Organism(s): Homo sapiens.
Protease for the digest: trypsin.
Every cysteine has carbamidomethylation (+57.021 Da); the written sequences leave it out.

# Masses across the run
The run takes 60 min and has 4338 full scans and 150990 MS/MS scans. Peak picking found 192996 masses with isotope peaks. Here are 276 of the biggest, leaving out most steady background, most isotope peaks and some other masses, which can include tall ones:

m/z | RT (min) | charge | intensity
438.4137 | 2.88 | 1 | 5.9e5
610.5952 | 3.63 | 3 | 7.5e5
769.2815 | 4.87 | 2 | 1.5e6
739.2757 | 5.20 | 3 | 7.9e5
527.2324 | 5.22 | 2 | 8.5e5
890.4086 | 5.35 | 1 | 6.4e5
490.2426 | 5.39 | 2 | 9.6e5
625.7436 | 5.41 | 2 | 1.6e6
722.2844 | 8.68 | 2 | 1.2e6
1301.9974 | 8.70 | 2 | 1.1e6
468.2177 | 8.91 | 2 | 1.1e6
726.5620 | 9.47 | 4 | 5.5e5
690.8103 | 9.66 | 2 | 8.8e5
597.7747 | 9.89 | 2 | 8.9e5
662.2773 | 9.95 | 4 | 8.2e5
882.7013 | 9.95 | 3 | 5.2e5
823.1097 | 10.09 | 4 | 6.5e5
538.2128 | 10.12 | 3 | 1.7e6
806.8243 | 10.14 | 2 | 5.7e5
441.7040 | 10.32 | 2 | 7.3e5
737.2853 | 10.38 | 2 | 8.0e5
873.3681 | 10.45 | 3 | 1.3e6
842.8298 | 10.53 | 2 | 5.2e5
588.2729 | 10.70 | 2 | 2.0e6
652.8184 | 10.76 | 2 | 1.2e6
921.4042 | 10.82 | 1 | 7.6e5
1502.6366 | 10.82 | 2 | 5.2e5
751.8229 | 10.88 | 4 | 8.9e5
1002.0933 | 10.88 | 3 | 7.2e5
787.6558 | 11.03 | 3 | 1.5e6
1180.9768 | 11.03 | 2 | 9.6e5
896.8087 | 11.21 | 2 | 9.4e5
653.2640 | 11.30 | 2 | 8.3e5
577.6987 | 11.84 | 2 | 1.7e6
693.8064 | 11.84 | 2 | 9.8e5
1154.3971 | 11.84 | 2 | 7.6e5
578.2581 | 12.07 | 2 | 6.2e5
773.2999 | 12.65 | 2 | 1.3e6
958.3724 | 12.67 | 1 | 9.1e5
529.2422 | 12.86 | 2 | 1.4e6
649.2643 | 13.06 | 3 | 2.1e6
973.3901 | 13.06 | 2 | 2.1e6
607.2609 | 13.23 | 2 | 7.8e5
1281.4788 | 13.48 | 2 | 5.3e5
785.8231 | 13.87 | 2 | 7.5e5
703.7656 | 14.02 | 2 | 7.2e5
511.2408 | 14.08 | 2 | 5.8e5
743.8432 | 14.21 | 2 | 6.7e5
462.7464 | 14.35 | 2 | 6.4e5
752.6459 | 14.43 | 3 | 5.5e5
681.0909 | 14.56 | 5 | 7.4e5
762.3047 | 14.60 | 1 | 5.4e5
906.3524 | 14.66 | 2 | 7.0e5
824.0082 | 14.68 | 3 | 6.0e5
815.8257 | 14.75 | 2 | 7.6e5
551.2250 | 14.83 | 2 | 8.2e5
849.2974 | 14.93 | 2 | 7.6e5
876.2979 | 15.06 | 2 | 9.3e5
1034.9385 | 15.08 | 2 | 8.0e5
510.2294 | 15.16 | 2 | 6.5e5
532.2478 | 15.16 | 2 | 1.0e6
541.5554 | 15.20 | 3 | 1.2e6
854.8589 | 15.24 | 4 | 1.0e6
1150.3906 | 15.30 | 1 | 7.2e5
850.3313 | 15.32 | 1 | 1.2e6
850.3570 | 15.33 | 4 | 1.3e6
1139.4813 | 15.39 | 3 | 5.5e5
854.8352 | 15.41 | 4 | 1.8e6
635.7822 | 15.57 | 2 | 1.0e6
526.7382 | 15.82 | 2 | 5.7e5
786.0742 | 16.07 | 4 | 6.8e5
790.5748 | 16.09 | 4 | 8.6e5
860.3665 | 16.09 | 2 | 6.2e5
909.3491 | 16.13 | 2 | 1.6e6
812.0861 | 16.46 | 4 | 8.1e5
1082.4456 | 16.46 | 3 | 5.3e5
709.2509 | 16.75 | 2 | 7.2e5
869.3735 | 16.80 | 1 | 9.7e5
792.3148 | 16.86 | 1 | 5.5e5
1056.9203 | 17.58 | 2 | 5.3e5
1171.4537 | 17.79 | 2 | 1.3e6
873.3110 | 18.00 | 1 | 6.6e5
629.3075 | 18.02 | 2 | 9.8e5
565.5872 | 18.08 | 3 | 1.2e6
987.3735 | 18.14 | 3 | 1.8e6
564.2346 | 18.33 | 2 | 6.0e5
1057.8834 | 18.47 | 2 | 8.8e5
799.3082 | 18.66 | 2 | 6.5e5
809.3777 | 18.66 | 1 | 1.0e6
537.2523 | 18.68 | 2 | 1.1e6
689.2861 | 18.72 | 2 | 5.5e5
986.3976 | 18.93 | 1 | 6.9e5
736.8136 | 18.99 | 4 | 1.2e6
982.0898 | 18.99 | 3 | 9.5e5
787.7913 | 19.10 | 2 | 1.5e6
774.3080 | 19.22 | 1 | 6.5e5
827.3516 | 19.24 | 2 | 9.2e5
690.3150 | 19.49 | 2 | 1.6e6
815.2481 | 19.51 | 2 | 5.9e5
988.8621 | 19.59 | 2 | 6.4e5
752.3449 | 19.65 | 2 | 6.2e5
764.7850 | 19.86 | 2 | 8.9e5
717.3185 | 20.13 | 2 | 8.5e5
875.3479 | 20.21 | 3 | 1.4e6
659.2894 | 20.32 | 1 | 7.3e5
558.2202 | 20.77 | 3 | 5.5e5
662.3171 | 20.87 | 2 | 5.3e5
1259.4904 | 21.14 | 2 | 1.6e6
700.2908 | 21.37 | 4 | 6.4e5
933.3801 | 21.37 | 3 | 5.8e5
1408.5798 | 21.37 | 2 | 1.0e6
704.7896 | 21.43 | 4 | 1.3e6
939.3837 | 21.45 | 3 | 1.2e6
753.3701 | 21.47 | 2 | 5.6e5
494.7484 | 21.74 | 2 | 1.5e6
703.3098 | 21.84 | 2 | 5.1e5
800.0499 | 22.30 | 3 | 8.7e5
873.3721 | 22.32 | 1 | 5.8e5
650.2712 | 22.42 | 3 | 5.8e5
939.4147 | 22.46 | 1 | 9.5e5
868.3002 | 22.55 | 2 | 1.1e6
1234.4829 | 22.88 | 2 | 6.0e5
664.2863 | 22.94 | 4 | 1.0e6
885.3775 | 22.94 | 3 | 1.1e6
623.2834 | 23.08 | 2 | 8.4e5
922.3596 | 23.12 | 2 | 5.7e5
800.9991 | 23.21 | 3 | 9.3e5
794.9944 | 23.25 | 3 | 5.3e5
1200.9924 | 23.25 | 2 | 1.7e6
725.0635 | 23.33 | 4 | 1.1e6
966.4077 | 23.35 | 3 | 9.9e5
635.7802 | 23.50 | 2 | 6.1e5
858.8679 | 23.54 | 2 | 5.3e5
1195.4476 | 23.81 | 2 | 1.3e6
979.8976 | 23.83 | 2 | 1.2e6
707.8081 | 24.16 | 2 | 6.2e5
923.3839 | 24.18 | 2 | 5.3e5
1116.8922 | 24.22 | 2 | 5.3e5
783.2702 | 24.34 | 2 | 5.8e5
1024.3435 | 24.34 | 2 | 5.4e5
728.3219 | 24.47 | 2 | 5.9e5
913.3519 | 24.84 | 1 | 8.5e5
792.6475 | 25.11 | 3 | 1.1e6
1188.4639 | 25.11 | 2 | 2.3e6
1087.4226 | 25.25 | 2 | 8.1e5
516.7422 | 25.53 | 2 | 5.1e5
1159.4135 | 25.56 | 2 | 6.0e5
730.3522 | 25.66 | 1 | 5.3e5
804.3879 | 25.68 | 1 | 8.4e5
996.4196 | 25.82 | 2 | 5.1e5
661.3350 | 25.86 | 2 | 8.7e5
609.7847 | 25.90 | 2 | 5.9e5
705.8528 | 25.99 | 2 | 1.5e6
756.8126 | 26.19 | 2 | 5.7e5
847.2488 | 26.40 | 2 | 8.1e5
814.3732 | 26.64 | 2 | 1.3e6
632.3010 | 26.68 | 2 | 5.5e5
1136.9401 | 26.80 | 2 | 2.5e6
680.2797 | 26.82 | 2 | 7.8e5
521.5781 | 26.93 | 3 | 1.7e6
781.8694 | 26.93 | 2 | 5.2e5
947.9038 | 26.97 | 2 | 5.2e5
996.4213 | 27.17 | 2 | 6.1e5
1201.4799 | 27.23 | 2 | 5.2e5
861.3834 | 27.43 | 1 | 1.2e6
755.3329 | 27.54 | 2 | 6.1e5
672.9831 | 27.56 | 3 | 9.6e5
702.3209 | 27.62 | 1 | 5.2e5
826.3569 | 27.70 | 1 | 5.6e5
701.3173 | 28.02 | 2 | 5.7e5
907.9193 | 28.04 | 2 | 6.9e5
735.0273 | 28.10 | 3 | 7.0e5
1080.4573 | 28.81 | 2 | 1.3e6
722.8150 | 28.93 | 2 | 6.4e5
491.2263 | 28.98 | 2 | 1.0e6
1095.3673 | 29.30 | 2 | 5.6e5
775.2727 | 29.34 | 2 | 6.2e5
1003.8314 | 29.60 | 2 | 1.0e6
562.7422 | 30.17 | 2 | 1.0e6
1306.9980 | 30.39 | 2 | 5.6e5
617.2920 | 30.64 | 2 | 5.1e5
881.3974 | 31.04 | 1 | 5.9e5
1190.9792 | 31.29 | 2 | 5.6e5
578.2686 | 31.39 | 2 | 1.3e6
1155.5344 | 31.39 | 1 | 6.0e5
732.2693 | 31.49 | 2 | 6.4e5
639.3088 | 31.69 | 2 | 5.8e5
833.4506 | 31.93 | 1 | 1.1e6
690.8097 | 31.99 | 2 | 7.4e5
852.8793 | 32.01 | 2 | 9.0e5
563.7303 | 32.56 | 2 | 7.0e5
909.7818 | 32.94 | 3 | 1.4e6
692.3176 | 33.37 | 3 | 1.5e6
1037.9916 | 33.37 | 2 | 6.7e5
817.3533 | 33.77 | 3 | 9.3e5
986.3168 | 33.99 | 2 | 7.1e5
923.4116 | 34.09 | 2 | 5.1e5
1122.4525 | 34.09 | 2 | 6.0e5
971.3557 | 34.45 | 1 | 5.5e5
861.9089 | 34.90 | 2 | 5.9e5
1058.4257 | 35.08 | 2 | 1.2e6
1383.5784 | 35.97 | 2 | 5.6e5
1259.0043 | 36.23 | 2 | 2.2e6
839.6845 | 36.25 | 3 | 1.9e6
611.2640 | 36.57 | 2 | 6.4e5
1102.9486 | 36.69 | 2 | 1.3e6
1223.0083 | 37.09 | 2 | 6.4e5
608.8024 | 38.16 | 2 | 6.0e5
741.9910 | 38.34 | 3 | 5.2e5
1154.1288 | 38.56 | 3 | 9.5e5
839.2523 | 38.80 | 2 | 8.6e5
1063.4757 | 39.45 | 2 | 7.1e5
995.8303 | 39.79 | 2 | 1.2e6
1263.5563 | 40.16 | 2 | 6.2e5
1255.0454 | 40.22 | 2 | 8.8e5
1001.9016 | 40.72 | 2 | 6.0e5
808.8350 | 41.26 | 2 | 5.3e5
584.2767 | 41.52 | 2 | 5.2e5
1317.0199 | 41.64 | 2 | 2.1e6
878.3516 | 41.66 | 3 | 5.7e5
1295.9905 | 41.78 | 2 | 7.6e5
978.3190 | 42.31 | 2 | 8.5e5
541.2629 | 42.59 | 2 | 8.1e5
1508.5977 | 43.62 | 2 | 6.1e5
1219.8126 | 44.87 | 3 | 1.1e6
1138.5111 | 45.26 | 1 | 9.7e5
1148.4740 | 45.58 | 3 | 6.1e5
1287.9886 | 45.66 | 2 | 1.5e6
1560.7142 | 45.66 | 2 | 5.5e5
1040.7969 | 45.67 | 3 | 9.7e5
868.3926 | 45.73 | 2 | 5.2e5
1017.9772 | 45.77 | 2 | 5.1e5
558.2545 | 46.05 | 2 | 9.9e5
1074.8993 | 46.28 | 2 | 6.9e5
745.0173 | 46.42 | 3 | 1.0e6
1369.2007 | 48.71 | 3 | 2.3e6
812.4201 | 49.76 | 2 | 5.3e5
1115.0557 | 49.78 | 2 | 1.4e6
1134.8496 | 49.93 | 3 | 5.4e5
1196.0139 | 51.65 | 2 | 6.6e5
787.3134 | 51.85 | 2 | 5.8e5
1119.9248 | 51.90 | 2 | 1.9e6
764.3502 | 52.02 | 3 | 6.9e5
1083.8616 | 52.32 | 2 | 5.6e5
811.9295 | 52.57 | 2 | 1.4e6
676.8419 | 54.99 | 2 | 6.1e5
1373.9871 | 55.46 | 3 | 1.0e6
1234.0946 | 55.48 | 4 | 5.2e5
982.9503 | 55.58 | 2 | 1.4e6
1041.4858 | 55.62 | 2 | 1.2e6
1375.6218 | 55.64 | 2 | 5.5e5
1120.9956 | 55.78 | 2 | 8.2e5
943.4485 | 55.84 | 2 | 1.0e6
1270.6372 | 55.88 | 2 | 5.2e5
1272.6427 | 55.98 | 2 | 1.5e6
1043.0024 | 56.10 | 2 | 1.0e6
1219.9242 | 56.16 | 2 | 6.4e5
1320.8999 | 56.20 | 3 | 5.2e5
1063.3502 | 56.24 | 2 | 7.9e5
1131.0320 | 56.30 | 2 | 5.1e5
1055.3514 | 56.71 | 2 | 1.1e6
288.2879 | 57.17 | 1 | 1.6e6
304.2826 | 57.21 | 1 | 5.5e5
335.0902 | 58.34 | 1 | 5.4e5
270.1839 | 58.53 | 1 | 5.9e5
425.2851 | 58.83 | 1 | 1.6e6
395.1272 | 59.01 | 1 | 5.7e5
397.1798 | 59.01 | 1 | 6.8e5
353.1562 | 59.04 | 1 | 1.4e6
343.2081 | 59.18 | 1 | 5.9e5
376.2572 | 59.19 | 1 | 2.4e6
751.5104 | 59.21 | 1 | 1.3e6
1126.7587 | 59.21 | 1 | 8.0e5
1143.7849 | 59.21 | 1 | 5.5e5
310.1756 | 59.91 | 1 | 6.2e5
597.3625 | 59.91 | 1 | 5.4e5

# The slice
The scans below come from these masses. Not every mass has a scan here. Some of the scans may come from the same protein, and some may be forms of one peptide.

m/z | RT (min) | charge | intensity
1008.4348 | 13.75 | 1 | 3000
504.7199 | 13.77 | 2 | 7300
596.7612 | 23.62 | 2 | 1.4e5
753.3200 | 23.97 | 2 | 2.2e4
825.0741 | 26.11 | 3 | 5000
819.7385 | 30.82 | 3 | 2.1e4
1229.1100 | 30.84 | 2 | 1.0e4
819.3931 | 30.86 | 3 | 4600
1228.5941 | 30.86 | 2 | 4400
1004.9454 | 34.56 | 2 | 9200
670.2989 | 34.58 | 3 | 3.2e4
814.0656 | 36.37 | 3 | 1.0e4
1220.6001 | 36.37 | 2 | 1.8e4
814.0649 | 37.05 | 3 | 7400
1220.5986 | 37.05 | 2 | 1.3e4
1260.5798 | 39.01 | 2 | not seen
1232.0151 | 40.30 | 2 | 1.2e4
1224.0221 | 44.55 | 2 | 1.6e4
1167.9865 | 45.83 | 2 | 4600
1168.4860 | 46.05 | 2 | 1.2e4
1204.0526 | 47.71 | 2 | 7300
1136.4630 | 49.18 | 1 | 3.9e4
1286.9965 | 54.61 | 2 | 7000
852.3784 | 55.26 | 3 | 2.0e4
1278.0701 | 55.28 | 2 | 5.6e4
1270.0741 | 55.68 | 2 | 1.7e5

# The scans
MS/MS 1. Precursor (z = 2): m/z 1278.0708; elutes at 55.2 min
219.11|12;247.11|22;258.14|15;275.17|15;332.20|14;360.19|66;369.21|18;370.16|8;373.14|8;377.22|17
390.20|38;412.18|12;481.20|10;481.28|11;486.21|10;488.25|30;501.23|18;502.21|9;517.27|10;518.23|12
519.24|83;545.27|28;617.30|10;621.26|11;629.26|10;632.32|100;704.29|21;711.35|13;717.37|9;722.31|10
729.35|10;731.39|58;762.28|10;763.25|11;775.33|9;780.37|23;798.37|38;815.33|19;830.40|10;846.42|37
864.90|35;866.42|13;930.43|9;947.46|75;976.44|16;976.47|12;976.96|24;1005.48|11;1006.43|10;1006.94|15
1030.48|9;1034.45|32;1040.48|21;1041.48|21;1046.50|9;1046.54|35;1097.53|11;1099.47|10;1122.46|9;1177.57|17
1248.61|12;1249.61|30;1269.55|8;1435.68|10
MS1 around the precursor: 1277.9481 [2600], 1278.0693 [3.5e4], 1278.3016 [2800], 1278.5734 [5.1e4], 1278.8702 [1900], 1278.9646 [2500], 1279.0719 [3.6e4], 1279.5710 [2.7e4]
Fragment ions:
a2	219.11
b2	247.11
y2-NH3	258.14
y2	275.17
a3	332.20
b3	360.19
y3	390.20
internal-PQGE	412.18
b5-CH4SO	481.28
b4	488.25
y4-H2O	501.23
y4-NH3	502.21
y4	519.24
b5	545.27
y5	632.32
b7-H2O	711.35
b7	729.35
y6	731.39
b8-H3PO4	798.37
y15++	830.40
y7	846.42
y16-H3PO4++	864.90
y8-NH3	930.43
y8	947.46
y19++	1034.45
y9	1046.54
y10	1177.57
y11	1248.61
prec-NH3++	1269.55
Possible identities:
1) M(+15.99)VIQGPSS(+79.97)PQGEAMVTDVLEDQK (95%)
2) M(+15.99)VIQGPS(+79.97)SPQGEAMVTDVLEDQK (5%)
Localization is not certain.
Source protein: TP53-binding protein 1 (TP53BP1, Q12888)

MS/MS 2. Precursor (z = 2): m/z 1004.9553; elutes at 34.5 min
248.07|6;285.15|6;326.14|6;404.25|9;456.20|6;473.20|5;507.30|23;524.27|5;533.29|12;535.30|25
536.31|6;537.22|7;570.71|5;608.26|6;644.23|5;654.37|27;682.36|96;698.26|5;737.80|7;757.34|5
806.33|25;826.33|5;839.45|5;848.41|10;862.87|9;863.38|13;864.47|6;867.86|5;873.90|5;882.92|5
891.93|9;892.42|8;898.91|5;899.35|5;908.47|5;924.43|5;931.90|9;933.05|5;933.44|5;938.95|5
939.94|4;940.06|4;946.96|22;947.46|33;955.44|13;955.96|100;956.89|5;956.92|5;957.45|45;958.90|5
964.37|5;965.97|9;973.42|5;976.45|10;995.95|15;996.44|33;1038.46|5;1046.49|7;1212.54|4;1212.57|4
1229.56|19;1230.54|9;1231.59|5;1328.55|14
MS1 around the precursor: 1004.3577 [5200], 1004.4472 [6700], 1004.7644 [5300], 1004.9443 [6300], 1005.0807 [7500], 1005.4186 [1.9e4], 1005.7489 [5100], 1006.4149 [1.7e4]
Fragment ions:
b3	285.15
y3	404.25
a5	507.30
y4	533.29
b5	535.30
a6	654.37
b6	682.36
y12++	737.80
y13-H3PO4++	757.34
y13++	806.33
y14++	862.87
b16++	931.90
prec-H3PO4++	955.96
y8	976.45
prec-H2O++	995.95
prec-NH3++	996.44
y11-H3PO4	1229.56
Possible identities:
1) GNLLHFPS(+79.97)SQGEEEKEK (60%)
2) GNLLHFPSS(+79.97)QGEEEKEK (40%)
Localization is not certain.
Source protein: TP53-binding protein 1 (TP53BP1, Q12888)

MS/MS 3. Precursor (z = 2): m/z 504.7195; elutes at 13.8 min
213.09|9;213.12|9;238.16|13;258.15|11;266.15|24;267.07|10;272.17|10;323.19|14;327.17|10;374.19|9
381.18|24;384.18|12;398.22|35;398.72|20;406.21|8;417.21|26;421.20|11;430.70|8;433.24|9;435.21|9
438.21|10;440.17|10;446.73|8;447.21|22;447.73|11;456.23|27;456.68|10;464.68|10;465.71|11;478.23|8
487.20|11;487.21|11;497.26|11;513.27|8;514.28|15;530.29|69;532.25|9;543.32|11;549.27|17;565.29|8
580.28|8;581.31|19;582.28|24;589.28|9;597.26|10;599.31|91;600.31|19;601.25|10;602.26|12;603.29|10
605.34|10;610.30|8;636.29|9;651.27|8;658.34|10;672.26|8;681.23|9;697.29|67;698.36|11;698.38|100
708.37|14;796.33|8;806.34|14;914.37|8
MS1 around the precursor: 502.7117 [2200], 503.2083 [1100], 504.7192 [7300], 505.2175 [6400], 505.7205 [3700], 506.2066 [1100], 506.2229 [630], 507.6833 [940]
Fragment ions:
b2	213.09
y2-NH3	258.15
b4-H3PO4	381.18
y8-H3PO4++	398.22
y4	433.24
y8-H2O++	438.21
y8++	447.21
b5-H3PO4	478.23
y5-NH3	513.27
y5	530.29
b6-H3PO4	549.27
y6-H3PO4	599.31
b7-H3PO4	636.29
y6	697.29
y7-H3PO4	698.38
Possible identities:
1) DPVS(+79.97)PASQK (99%)
Source protein: TP53-binding protein 1 (TP53BP1, Q12888)

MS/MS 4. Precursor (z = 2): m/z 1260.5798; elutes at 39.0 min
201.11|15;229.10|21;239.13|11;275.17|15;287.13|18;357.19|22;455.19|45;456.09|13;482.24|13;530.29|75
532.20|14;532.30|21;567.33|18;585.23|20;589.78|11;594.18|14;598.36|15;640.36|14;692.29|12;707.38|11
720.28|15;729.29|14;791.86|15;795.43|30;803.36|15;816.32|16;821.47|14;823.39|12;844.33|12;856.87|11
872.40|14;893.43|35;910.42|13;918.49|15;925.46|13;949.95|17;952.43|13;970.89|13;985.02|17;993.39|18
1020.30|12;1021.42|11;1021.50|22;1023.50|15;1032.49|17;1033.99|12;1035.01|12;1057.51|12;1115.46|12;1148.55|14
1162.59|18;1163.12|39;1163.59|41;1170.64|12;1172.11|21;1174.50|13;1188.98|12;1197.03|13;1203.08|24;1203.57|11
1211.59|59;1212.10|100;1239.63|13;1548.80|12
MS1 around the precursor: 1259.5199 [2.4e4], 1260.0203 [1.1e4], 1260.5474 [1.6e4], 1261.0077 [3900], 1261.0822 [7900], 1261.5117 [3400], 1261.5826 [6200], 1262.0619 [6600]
Fragment ions:
y2	275.17
internal-PMK	357.19
b4	455.19
y5	530.29
internal-PMKPI	567.33
y8-H3PO4	795.43
y8	893.43
y16-H2O++	910.42
b9	1021.50
prec-H3PO4++	1211.59
prec-H3PO4++ isotope	1212.10
Possible identities:
1) (-17.03)-QSQQPMKPIS(+79.97)PVKDPVS(+79.97)PASQK (60%)
Source protein: TP53-binding protein 1 (TP53BP1, Q12888), if the peptide is right

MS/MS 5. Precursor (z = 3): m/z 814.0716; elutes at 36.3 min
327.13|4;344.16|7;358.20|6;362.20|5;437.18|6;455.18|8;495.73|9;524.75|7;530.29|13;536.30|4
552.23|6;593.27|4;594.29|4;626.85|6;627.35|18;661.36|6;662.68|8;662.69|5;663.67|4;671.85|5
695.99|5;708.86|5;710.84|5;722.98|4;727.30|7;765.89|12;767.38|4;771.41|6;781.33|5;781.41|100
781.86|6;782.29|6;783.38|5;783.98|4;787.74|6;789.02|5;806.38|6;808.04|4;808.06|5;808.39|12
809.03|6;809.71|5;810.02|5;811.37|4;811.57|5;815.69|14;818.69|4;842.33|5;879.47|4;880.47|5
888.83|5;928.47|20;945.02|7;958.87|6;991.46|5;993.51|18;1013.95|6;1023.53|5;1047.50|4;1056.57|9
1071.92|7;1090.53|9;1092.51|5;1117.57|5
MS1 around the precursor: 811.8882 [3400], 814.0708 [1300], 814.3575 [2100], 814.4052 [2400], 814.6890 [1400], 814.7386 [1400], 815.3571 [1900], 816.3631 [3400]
Fragment ions:
b3	327.13
internal-SQQ	344.16
y3	362.20
b4-H2O	437.18
b4	455.18
y5	530.29
b5	552.23
b11-H3PO4++	594.29
y12++	626.85
y13-H3PO4++	661.36
prec-H3PO4+++	781.41
a7	783.38
prec-H2O+++	808.06
prec-NH3+++	808.39
b7	811.37
y16++	879.47
y9	928.47
y18++	993.51
y10	1056.57
b10-H3PO4	1090.53
Possible identities:
1) (-17.03)-QSQQPMKPIS(+79.97)PVKDPVSPASQK (99%)
Source protein: TP53-binding protein 1 (TP53BP1, Q12888)

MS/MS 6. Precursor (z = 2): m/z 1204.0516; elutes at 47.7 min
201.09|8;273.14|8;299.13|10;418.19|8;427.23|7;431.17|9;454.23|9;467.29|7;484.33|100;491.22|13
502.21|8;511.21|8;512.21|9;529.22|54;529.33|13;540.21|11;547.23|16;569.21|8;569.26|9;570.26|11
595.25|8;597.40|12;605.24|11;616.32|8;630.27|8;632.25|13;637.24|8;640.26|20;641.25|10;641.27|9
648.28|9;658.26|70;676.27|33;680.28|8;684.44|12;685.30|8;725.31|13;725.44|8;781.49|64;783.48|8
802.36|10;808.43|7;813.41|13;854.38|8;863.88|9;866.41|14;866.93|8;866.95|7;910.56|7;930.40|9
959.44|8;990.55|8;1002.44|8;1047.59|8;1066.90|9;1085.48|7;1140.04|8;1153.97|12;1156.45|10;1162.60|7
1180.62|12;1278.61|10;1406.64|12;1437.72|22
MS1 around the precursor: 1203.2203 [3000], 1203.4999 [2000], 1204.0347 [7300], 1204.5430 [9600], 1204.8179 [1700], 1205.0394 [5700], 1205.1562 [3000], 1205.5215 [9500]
Fragment ions:
internal-AE	201.09
b4-H2O	299.13
internal-AETE	431.17
internal-PVEQ	454.23
y4-NH3	467.29
y4	484.33
b6-H2O	529.22
b6	547.23
internal-PVEQD	569.26
y5	597.40
a7	648.28
b7-H2O	658.26
b7	676.27
y6	684.44
y7	781.49
b9-H2O	854.38
y15++	866.41
y11-H3PO4	1180.62
y11	1278.61
y12	1406.64
y13-H3PO4	1437.72
Possible identities:
1) SGTAETEPVEQDSS(+79.97)QPSLPLVR (55%)
2) SGTAETEPVEQDS(+79.97)SQPSLPLVR (35%)
Localization is not certain.
Source protein: TP53-binding protein 1 (TP53BP1, Q12888)

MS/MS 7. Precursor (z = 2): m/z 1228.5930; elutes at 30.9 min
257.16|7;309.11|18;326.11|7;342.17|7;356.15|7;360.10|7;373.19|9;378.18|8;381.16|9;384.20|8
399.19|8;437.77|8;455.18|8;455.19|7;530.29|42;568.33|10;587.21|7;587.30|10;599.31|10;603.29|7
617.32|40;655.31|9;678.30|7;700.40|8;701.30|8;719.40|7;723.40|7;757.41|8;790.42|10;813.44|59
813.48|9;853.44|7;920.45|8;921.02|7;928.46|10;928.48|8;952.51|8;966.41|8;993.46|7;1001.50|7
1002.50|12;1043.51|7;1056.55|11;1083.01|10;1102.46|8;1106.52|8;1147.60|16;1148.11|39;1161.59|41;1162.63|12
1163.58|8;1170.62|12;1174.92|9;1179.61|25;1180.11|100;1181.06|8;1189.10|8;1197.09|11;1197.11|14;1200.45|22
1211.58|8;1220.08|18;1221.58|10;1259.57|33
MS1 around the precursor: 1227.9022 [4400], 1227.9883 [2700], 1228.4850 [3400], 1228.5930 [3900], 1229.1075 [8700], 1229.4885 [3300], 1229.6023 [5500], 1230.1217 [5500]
Compared with scan 5, the neutral mass is about 15.98 Da heavier. Shared peaks include scan 5's b4, y5, y9 and y10. Moved by the same mass, divided by the ion's charge: scan 5's y18++ to 1001.50.
Fragment ions:
b3-H2O	309.11
internal-PM(+15.99)K	373.19
internal-DPVS	399.19
b4	455.19
y5	530.29
y6-H2O	599.31
y6	617.32
y8	813.44
b16++	920.45
y9	928.46
y18-H3PO4++	952.51
y18++	1001.50
y10	1056.55
b20-NH3++	1083.01
b10-H3PO4	1106.52
prec-H3PO4++	1179.61
prec-NH3++	1220.08
Possible identities:
1) (-17.03)-QSQQPM(+15.99)KPIS(+79.97)PVKDPVSPASQK (90%)
Source protein: TP53-binding protein 1 (TP53BP1, Q12888)

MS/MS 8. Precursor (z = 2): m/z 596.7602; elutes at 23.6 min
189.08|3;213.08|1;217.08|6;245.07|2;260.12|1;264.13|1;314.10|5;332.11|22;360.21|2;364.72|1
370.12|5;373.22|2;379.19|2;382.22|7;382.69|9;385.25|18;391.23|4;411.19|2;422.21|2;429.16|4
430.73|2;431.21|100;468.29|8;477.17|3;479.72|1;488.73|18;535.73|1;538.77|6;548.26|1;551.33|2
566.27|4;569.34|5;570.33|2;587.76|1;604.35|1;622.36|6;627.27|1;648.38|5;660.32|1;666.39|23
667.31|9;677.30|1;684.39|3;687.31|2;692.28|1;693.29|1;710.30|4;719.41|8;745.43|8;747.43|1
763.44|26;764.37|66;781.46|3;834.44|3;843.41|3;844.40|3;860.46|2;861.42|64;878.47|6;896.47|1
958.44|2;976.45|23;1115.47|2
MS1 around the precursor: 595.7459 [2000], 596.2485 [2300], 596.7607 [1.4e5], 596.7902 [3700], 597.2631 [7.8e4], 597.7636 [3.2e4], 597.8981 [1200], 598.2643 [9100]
Fragment ions:
a2	189.08
internal-DP	213.08
b2	217.08
internal-ED	245.07
b3-H2O	314.10
b3	332.11
y7-H3PO4++	382.22
y6++	382.69
y3	385.25
internal-DPPT	411.19
y7-H2O++	422.21
b4	429.16
y7++	431.21
y4-H3PO4	468.29
internal-PPTT(+79.97)	477.17
y8-H2O++	479.72
y8++	488.73
y4-H2O	548.26
y4	566.27
y5-H3PO4	569.34
prec-H2O++	587.76
y6-H3PO4	666.39
y5	667.31
internal-PPTT(+79.97)PI	687.31
b7-H3PO4	710.30
y7-H3PO4	763.44
y6	764.37
y7-H2O	843.41
y7	861.42
y8-H3PO4	878.47
y8-H2O	958.44
y8	976.45
Possible identities:
1) SEDPPTT(+79.97)PIR (99%)
Source protein: TP53-binding protein 1 (TP53BP1, Q12888)

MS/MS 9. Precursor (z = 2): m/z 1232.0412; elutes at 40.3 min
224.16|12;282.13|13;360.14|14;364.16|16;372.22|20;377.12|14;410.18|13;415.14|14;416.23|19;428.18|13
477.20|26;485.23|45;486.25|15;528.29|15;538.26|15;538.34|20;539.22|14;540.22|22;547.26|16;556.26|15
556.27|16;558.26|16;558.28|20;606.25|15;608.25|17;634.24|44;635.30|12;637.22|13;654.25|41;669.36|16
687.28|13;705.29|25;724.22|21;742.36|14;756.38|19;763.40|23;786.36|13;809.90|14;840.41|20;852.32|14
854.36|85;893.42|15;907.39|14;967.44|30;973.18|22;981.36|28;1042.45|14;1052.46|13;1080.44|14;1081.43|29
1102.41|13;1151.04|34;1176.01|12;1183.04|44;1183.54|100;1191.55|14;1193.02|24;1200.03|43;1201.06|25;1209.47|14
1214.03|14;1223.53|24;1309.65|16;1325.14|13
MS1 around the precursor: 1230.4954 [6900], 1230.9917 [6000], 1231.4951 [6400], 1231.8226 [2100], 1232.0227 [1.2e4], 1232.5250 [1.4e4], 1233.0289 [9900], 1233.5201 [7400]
Fragment ions:
y3	372.22
y10-H3PO4++	528.29
y4	539.22
y5-H3PO4	556.27
b5	634.24
y5-NH3	637.22
y5	654.25
y6-H3PO4	669.36
b6-H2O	687.28
b6	705.29
y7-H3PO4	756.38
b7	852.32
y7	854.36
y8	967.44
b8	981.36
b9	1080.44
prec-H3PO4++	1183.04
prec-H3PO4++ isotope	1183.54
prec-CH4SO++	1200.03
b10	1209.47
prec-NH3++	1223.53
Possible identities:
1) KECSEAM(+15.99)EVETSVISIDS(+79.97)PQK (99%)
Source protein: TP53-binding protein 1 (TP53BP1, Q12888)

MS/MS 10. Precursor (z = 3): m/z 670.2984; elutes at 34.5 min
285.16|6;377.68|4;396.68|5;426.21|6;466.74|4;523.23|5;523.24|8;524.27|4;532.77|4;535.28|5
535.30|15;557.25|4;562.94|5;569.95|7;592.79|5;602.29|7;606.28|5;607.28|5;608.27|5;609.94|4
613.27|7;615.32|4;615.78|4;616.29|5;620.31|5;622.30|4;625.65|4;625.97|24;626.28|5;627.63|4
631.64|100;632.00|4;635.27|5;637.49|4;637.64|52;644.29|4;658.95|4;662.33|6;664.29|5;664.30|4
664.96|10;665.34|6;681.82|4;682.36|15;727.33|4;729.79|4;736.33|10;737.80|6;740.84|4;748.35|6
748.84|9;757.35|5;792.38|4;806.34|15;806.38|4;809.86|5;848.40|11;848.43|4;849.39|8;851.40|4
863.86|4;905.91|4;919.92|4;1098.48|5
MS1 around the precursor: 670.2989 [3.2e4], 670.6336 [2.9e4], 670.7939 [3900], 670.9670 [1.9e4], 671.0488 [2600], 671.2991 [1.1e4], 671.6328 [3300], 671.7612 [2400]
Fragment ions:
b3	285.16
y9-H3PO4++	523.24
b5	535.30
prec-H3PO4+++	637.64
y5	662.33
y11++	664.29
prec-H2O+++	664.30
b6-NH3	665.34
b6	682.36
y12++	737.80
y13-H3PO4++	757.35
y13++	806.34
y7	848.40
b8-H2O	848.43
Possible identities:
1) GNLLHFPSS(+79.97)QGEEEKEK (75%)
2) GNLLHFPS(+79.97)SQGEEEKEK (15%)
Localization is not certain.
Source protein: TP53-binding protein 1 (TP53BP1, Q12888)

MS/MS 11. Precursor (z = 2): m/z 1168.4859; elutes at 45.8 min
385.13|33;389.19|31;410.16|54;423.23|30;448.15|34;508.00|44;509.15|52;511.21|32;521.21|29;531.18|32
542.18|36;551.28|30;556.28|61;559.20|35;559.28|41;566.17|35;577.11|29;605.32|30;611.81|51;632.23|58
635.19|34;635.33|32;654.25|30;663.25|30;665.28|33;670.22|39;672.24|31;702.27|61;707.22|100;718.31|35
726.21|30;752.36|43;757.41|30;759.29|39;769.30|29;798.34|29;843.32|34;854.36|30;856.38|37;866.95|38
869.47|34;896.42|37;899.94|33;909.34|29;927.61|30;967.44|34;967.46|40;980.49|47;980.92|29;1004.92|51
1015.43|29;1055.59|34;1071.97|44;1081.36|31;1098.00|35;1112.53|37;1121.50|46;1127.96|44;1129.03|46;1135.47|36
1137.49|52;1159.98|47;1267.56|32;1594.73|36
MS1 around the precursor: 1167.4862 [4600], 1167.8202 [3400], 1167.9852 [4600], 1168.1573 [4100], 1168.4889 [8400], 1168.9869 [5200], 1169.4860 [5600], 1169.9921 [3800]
Fragment ions:
y4-H2O	521.21
y5-H3PO4	556.28
y5	654.25
y7	854.36
y8-H3PO4	869.47
y8	967.44
y10-H3PO4	1055.59
b9	1081.36
y14-NH3	1594.73
Possible identities:
1) ECSEAM(+15.99)EVETSVISIDS(+79.97)PQK with an M+1 precursor (70%)
Source protein: TP53-binding protein 1 (TP53BP1, Q12888), if the peptide is right

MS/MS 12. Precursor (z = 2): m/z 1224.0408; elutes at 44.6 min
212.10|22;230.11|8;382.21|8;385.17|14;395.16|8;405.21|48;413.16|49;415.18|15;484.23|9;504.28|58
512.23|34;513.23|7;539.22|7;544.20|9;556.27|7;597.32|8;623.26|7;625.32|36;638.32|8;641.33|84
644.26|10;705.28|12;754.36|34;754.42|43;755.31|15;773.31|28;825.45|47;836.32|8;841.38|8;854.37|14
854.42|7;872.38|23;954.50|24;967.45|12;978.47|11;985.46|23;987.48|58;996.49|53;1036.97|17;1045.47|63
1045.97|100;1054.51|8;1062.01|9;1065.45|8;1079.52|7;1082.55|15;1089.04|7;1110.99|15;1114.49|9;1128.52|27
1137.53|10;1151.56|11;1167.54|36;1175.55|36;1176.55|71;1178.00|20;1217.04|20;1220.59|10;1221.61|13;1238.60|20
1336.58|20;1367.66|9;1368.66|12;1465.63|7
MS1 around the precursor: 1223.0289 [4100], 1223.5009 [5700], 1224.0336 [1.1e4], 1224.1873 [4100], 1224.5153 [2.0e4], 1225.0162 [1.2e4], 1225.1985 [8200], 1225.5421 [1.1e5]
Fragment ions: no assignments
Possible identities: unidentified

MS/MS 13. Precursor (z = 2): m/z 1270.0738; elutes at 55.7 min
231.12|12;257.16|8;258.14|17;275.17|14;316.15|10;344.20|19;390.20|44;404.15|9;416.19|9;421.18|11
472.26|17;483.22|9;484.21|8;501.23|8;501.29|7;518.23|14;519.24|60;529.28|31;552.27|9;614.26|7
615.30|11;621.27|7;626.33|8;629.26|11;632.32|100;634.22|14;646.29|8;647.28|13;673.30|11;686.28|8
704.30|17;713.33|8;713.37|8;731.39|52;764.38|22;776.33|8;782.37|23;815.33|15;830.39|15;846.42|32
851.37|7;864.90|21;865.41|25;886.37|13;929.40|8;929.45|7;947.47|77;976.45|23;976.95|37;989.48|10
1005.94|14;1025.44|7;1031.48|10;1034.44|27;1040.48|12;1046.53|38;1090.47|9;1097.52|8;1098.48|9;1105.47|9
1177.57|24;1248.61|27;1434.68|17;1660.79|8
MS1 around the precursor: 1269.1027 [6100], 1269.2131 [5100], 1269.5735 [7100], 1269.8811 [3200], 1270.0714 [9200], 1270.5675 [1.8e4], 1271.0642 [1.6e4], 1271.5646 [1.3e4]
Relative to scan 1, the neutral mass is about 15.99 Da lighter. The peaks in common include that scan's y6, y7, y8, y9, y10, y11, y15++ and y19++. Moved by the same mass: that scan's b2 to 231.12, b3 to 344.20, b4 to 472.26, b5 to 529.28, b7 to 713.37.
Fragment ions:
b2	231.12
y2-H2O	257.16
y2-NH3	258.14
y2	275.17
internal-VTD	316.15
b3	344.20
y3	390.20
b4	472.26
internal-PQGEA	483.22
y4-H2O	501.23
a5	501.29
y4	519.24
b5	529.28
internal-PQGEAM	614.26
y5-NH3	615.30
b6	626.33
y5	632.32
internal-PSS(+79.97)PQG	634.22
b7	713.37
y6	731.39
y15++	830.39
y7	846.42
y16-H3PO4++	864.90
y16-H3PO4++ isotope	865.41
y8-H2O	929.45
y8	947.47
y18++	1005.94
y19-H2O++	1025.44
y19++	1034.44
y9	1046.53
y20++	1098.48
b10	1105.47
y10	1177.57
y11	1248.61
y13	1434.68
Possible identities:
1) MVIQGPSS(+79.97)PQGEAMVTDVLEDQK (95%)
Source protein: TP53-binding protein 1 (TP53BP1, Q12888)

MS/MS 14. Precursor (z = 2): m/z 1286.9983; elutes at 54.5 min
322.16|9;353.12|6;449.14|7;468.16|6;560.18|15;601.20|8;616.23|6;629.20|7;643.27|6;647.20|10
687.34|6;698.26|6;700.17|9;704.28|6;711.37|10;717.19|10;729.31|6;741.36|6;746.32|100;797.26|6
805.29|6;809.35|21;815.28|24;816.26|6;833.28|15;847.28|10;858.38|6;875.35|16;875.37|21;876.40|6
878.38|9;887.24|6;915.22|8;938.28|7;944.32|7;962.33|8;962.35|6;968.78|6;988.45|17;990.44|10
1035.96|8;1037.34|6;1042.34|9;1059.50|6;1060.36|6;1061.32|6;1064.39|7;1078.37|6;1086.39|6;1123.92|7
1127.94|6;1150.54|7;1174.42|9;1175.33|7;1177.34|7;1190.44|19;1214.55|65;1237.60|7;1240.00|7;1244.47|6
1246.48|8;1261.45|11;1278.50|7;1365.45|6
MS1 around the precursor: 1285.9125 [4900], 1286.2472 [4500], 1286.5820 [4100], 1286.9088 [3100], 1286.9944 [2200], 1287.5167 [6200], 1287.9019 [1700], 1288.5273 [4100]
Fragment ions:
b5-H3PO4	560.18
b6-H3PO4	647.20
y6-NH3	729.31
y6	746.32
b7-H3PO4	833.28
y7	875.37
b8-H3PO4	962.33
y8	988.45
b9	1175.33
b10-H3PO4	1190.44
y10	1214.55
prec-NH3++	1278.50
Possible identities:
1) CSDS(+79.97)QSWEDIAPEIEPCAENR (40%)
2) CS(+79.97)DSQSWEDIAPEIEPCAENR (30%)
3) CSDSQS(+79.97)WEDIAPEIEPCAENR (30%)
Localization is not certain.
Source protein: TP53-binding protein 1 (TP53BP1, Q12888)

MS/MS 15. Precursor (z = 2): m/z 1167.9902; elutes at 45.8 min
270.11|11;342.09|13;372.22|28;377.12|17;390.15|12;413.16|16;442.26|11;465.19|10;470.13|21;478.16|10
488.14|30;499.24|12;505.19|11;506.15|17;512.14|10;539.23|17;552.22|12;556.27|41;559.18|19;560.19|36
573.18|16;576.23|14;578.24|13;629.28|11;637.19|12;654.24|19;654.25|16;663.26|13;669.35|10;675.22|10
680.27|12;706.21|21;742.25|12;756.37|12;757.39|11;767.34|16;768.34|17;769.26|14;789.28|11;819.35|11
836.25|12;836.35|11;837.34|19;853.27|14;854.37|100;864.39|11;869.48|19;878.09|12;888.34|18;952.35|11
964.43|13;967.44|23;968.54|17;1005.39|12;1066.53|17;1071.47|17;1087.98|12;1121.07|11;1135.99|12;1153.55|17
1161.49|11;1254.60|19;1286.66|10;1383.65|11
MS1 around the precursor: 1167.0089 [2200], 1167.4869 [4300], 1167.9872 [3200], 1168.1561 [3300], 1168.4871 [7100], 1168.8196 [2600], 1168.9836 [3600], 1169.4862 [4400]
Against scan 9, the neutral mass is about 128.10 Da lighter. The peaks in common include that scan's y3, y4, y5, y7 and y8. Shifted by that mass: scan 9's b5 to 506.15 (b4 here), b8 to 853.27 (b7 here), b9 to 952.35 (b8 here).
Fragment ions:
y3	372.22
b3	377.12
a4	478.16
b4-H2O	488.14
b4	506.15
y4	539.23
y5-H3PO4	556.27
b5-H2O	559.18
y5	654.25
y6-H3PO4	669.35
b6-H2O	706.21
y14-H3PO4++	757.39
y6	767.34
y7-H2O	836.35
y7-NH3	837.34
b7	853.27
y7	854.37
y8-H3PO4	869.48
b8-CH4SO	888.34
b8	952.35
y8	967.44
y9-H3PO4	968.54
y9	1066.53
y10	1153.55
y11	1254.60
y12	1383.65
Possible identities:
1) ECSEAM(+15.99)EVETSVISIDS(+79.97)PQK (99%)
Source protein: TP53-binding protein 1 (TP53BP1, Q12888)

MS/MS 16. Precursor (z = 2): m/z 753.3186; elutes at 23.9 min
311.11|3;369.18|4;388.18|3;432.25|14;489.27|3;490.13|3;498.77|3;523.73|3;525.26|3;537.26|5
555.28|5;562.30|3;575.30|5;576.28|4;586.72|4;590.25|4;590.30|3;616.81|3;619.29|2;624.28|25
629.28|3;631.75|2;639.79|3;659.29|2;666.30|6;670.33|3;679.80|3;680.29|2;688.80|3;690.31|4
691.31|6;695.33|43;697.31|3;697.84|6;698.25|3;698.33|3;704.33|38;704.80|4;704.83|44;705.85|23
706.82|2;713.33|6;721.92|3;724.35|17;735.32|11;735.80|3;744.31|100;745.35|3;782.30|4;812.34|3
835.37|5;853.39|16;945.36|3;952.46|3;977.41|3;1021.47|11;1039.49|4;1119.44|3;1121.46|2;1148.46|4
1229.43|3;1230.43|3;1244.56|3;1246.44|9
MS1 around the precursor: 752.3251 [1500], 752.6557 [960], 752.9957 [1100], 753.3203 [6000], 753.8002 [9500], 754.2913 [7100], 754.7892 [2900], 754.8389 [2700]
Fragment ions:
b3-H2O	369.18
y4	432.25
b5-H3PO4	555.28
y10-H3PO4++	575.30
y10++	624.28
y11-H2O++	679.80
y11-NH3++	680.29
y11++	688.80
prec-H3PO4++	704.33
prec-H3PO4++ isotope	704.83
y6	724.35
prec-H2O++	744.31
b6	782.30
y7-H2O	835.37
y7	853.39
b7	945.36
y8	952.46
y9-H3PO4	1021.47
b10-H3PO4	1148.46
b10-NH3	1229.43
b10-NH3 isotope	1230.43
b10	1246.44
Possible identities:
1) EEKS(+79.97)VEYEGDLK (99%)
Source protein: TP53-binding protein 1 (TP53BP1, Q12888)

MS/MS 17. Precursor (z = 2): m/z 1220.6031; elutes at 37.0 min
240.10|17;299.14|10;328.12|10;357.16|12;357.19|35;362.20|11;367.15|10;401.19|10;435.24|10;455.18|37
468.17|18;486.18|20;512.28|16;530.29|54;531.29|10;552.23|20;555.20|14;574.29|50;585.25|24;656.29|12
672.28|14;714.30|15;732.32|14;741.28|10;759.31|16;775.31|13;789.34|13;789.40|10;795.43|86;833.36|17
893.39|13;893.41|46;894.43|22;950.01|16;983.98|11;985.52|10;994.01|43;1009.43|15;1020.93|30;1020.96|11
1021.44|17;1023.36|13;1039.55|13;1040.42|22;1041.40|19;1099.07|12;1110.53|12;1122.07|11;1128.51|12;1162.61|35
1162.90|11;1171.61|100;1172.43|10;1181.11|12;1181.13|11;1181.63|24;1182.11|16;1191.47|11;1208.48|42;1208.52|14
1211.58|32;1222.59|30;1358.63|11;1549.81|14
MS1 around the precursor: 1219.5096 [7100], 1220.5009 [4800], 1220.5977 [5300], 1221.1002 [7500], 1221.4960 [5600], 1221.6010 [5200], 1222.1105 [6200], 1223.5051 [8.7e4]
Same neutral mass as scan 5, at another charge. A modification may sit on another residue here, which would move the fragments between the two sites. Shared peaks include that scan's b4, b5, y3 and y5.
Fragment ions:
a3	299.14
internal-QPM	357.16
internal-PMK	357.19
y3	362.20
b4	455.18
y5-H2O	512.28
y5	530.29
b5	552.23
y8-H3PO4	795.43
y8	893.41
prec-H3PO4++	1171.61
prec-H2O++	1211.58
Possible identities:
1) (-17.03)-QSQQPMKPISPVKDPVS(+79.97)PASQK (60%)
Source protein: TP53-binding protein 1 (TP53BP1, Q12888), if the peptide is right

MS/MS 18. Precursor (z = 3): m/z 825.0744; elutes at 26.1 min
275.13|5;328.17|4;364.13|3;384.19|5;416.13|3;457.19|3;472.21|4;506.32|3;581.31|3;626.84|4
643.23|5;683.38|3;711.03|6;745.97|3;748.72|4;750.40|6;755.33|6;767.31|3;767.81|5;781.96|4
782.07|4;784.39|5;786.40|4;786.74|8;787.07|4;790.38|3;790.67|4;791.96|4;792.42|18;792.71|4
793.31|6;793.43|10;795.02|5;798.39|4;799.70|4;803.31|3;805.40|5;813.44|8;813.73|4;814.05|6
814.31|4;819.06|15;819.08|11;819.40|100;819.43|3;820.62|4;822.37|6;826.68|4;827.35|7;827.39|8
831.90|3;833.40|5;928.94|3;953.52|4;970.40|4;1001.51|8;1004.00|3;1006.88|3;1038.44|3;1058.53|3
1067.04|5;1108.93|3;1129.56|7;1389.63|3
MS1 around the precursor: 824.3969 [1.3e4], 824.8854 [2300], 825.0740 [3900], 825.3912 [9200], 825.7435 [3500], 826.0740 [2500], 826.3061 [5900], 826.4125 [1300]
Against scan 7, the neutral mass is about 17.03 Da heavier. The peaks in common include scan 7's y8. Shifted by that mass, divided by the ion's charge: scan 7's b4 to 472.21, b16++ to 928.94.
Fragment ions:
b4	472.21
y12++	626.84
prec-H3PO4+++	792.42
y8	813.44
prec-H2O+++	819.06
prec-NH3+++	819.40
b14-NH3++	822.37
b16++	928.94
y20++	1129.56
Possible identities:
1) QSQQPM(+15.99)KPIS(+79.97)PVKDPVSPASQK (60%)
Source protein: TP53-binding protein 1 (TP53BP1, Q12888), if the peptide is right

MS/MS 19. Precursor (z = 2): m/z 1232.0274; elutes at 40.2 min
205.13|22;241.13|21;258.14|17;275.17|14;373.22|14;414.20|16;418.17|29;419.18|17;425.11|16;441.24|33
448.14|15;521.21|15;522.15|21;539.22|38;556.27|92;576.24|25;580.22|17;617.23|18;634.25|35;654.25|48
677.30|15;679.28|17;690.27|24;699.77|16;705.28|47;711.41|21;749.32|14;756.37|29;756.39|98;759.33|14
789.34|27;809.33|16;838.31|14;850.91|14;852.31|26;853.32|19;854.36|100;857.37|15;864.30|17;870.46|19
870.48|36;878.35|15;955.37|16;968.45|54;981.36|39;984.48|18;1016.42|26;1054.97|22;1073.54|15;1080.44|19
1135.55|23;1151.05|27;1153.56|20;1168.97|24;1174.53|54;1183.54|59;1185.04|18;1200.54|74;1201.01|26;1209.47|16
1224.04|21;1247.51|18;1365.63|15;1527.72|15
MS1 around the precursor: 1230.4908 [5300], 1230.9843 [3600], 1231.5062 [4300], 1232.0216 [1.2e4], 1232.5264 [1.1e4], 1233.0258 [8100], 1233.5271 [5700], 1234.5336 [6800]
Same precursor as scan 9 and at about the same time. Recurring here: that scan's b6, b7, b8, b9, b10, y4, y5 and y7.
Fragment ions:
b2	258.14
y2	275.17
b3	418.17
y4-H3PO4	441.24
y4-H2O	521.21
y4	539.22
y5-H3PO4	556.27
b5-NH3	617.23
b5	634.25
y5	654.25
b12-H2O++	690.27
b6	705.28
y6-H2O	749.32
y7-H3PO4	756.39
b7	852.31
y7	854.36
b8	981.36
b9-CH4SO	1016.42
b9	1080.44
y10-H2O	1135.55
y10	1153.56
b10	1209.47
y12-H2O	1365.63
Possible identities:
1) KECSEAM(+15.99)EVETSVISIDS(+79.97)PQK (98%)
Source protein: TP53-binding protein 1 (TP53BP1, Q12888)

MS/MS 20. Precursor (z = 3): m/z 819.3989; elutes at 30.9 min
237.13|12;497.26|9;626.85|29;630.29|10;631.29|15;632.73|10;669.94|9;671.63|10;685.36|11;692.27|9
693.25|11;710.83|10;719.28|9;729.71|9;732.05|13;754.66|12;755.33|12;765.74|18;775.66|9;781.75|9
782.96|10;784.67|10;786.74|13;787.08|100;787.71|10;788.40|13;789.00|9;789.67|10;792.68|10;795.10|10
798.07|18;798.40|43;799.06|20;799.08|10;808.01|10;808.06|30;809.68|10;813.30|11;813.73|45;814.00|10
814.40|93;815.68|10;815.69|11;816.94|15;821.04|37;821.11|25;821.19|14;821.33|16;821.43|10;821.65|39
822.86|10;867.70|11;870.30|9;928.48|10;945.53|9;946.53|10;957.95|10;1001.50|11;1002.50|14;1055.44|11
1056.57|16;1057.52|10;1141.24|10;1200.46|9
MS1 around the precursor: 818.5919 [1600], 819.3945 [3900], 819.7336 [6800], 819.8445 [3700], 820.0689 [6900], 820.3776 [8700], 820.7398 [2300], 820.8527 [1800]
Same neutral mass as scan 7, in a different charge state and at about the same time. Recurring here: scan 7's y9, y10 and y18++.
Fragment ions:
y12++	626.85
prec-H3PO4+++	786.74
prec-CH4SO+++	798.07
prec-CH4SO+++ isotope	798.40
prec-NH3+++	813.73
y9	928.48
y18++	1001.50
y10	1056.57
Possible identities:
1) (-17.03)-QSQQPM(+15.99)KPIS(+79.97)PVKDPVSPASQK (55%)
Source protein: TP53-binding protein 1 (TP53BP1, Q12888), if the peptide is right

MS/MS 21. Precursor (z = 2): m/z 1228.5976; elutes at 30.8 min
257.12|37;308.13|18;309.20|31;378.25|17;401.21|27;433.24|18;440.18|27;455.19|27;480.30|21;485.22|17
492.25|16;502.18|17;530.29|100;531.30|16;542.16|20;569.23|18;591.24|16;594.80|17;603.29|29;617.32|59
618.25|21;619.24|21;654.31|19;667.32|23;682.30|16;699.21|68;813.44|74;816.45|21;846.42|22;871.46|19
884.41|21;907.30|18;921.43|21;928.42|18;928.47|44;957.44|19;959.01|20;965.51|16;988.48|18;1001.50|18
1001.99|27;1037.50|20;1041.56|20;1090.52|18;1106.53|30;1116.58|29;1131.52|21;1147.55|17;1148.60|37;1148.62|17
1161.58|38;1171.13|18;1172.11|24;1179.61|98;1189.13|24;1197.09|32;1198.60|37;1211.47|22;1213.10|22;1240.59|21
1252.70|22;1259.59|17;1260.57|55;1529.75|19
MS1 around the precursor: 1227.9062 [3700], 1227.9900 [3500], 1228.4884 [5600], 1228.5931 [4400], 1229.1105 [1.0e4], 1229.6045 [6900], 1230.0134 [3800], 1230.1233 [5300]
The same precursor as scan 7 and at about the same time. The peaks in common include scan 7's b4, y5, y6, y8, y9 and y18++.
Fragment ions:
y4	433.24
b4	455.19
y5	530.29
y6	617.32
y8	813.44
b16-H3PO4++	871.46
y9	928.47
y18++	1001.50
b9	1037.50
b10-H3PO4	1106.53
prec-H3PO4++	1179.61
y12	1252.70
Possible identities:
1) (-17.03)-QSQQPM(+15.99)KPIS(+79.97)PVKDPVSPASQK (90%)
Source protein: TP53-binding protein 1 (TP53BP1, Q12888)

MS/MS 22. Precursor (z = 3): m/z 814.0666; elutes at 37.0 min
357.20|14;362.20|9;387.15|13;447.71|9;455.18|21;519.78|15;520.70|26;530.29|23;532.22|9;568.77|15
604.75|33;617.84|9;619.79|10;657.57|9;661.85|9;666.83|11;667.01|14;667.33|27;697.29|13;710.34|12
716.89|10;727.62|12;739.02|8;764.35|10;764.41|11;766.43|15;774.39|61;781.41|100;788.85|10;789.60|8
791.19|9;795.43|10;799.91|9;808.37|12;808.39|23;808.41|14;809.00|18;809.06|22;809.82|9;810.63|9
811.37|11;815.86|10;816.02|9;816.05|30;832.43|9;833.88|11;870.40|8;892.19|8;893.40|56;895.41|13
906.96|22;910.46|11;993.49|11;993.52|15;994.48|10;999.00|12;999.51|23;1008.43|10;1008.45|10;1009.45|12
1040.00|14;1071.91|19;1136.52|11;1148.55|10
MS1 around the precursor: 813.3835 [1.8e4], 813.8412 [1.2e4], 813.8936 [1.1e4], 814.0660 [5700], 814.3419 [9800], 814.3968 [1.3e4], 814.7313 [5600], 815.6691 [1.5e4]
Same precursor as scan 5. A modification may sit on another residue here, which would move the fragments between the two sites. The peaks in common include scan 5's b4, b7, y3, y5 and y18++.
Fragment ions:
y3	362.20
b4	455.18
y10-H3PO4++	519.78
y5	530.29
internal-PVS(+79.97)PA	532.22
y10++	568.77
y12-H3PO4++	617.84
y12++	666.83
y6	697.29
y13++	710.34
y15-H3PO4++	766.43
b14++	774.39
prec-H3PO4+++	781.41
y8-H3PO4	795.43
prec-NH3+++	808.39
b7	811.37
y8	893.40
b17-H3PO4++	906.96
y9-H3PO4	910.46
y18++	993.49
y9	1008.43
b19++	1040.00
y10	1136.52
Possible identities:
1) (-17.03)-QSQQPMKPISPVKDPVS(+79.97)PASQK (90%)
Source protein: TP53-binding protein 1 (TP53BP1, Q12888)

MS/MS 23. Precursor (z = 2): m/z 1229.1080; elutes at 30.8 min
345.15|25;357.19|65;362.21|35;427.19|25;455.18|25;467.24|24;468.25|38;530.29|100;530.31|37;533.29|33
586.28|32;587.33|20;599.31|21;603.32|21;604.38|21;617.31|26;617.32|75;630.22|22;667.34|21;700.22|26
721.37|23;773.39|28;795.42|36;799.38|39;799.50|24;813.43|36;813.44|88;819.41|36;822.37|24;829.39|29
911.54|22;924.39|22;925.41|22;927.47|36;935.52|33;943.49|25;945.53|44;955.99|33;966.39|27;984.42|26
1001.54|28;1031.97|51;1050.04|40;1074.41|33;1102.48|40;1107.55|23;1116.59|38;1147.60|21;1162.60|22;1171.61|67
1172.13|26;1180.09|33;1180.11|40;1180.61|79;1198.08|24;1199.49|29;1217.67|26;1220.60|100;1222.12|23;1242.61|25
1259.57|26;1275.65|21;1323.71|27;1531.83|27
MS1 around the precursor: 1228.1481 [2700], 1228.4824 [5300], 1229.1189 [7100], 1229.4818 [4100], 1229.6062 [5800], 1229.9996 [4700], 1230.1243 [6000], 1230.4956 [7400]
Relative to scan 21, this peptide measures about 1.02 Da heavier. The peaks in common include scan 21's y5, y6 and y8.
Fragment ions:
y3	362.21
b4-NH3	455.18
y5	530.29
y6-H2O	599.31
y6	617.32
y8-H2O	795.42
y8	813.44
b10-H3PO4	1107.55
prec-H3PO4++	1180.11
prec-H3PO4++ isotope	1180.61
prec-NH3++	1220.60
y15-H3PO4	1531.83
Possible identities:
1) QSQQPMKPIS(+79.97)PVKDPVSPASQK (85%)
Source protein: TP53-binding protein 1 (TP53BP1, Q12888)

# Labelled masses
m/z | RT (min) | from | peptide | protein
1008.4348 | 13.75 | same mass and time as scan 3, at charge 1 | DPVS(+79.97)PASQK | TP53BP1
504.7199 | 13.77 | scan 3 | DPVS(+79.97)PASQK | TP53BP1
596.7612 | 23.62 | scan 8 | SEDPPTT(+79.97)PIR | TP53BP1
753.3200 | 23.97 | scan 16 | EEKS(+79.97)VEYEGDLK | TP53BP1
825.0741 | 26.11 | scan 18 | QSQQPM(+15.99)KPIS(+79.97)PVKDPVSPASQK (uncertain) | TP53BP1, if the peptide is right
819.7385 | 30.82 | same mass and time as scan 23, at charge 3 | QSQQPMKPIS(+79.97)PVKDPVSPASQK | TP53BP1
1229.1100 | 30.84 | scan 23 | QSQQPMKPIS(+79.97)PVKDPVSPASQK | TP53BP1
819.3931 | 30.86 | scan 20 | (-17.03)-QSQQPM(+15.99)KPIS(+79.97)PVKDPVSPASQK (uncertain) | TP53BP1, if the peptide is right
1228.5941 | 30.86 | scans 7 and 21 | (-17.03)-QSQQPM(+15.99)KPIS(+79.97)PVKDPVSPASQK | TP53BP1
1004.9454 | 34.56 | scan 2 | GNLLHFPS(+79.97)SQGEEEKEK (site uncertain) | TP53BP1
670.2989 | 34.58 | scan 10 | GNLLHFPSS(+79.97)QGEEEKEK (site uncertain) | TP53BP1
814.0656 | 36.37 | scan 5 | (-17.03)-QSQQPMKPIS(+79.97)PVKDPVSPASQK | TP53BP1
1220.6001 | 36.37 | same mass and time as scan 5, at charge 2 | (-17.03)-QSQQPMKPIS(+79.97)PVKDPVSPASQK | TP53BP1
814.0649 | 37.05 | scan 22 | (-17.03)-QSQQPMKPISPVKDPVS(+79.97)PASQK | TP53BP1
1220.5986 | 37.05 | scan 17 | (-17.03)-QSQQPMKPISPVKDPVS(+79.97)PASQK (uncertain) | TP53BP1, if the peptide is right
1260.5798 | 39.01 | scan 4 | (-17.03)-QSQQPMKPIS(+79.97)PVKDPVS(+79.97)PASQK (uncertain) | TP53BP1, if the peptide is right
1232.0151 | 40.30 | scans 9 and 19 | KECSEAM(+15.99)EVETSVISIDS(+79.97)PQK | TP53BP1
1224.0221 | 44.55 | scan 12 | unknown | -
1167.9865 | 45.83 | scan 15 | ECSEAM(+15.99)EVETSVISIDS(+79.97)PQK | TP53BP1
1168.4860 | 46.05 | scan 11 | ECSEAM(+15.99)EVETSVISIDS(+79.97)PQK with an M+1 precursor (uncertain) | TP53BP1, if the peptide is right
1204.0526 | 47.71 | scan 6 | SGTAETEPVEQDSS(+79.97)QPSLPLVR (site uncertain) | TP53BP1
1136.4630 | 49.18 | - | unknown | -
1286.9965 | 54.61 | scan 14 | CSDS(+79.97)QSWEDIAPEIEPCAENR (site uncertain) | TP53BP1
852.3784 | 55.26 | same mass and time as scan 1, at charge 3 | M(+15.99)VIQGPSS(+79.97)PQGEAMVTDVLEDQK (site uncertain) | TP53BP1
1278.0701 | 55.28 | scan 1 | M(+15.99)VIQGPSS(+79.97)PQGEAMVTDVLEDQK (site uncertain) | TP53BP1
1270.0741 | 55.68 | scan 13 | MVIQGPSS(+79.97)PQGEAMVTDVLEDQK | TP53BP1

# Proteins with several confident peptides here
- Scans 1, 2, 3, 5, 6, 7, 8, 9, 10, 13, 14, 15, 16, 19, 21, 22 and 23: 10 peptides of TP53-binding protein 1 (TP53BP1, Q12888). These scans cover residues 710-730, 781-801, 806-839, 1050-1076 and 1085-1129 of its 1972 residues. Scans 4, 11, 17, 18 and 20 may belong here too.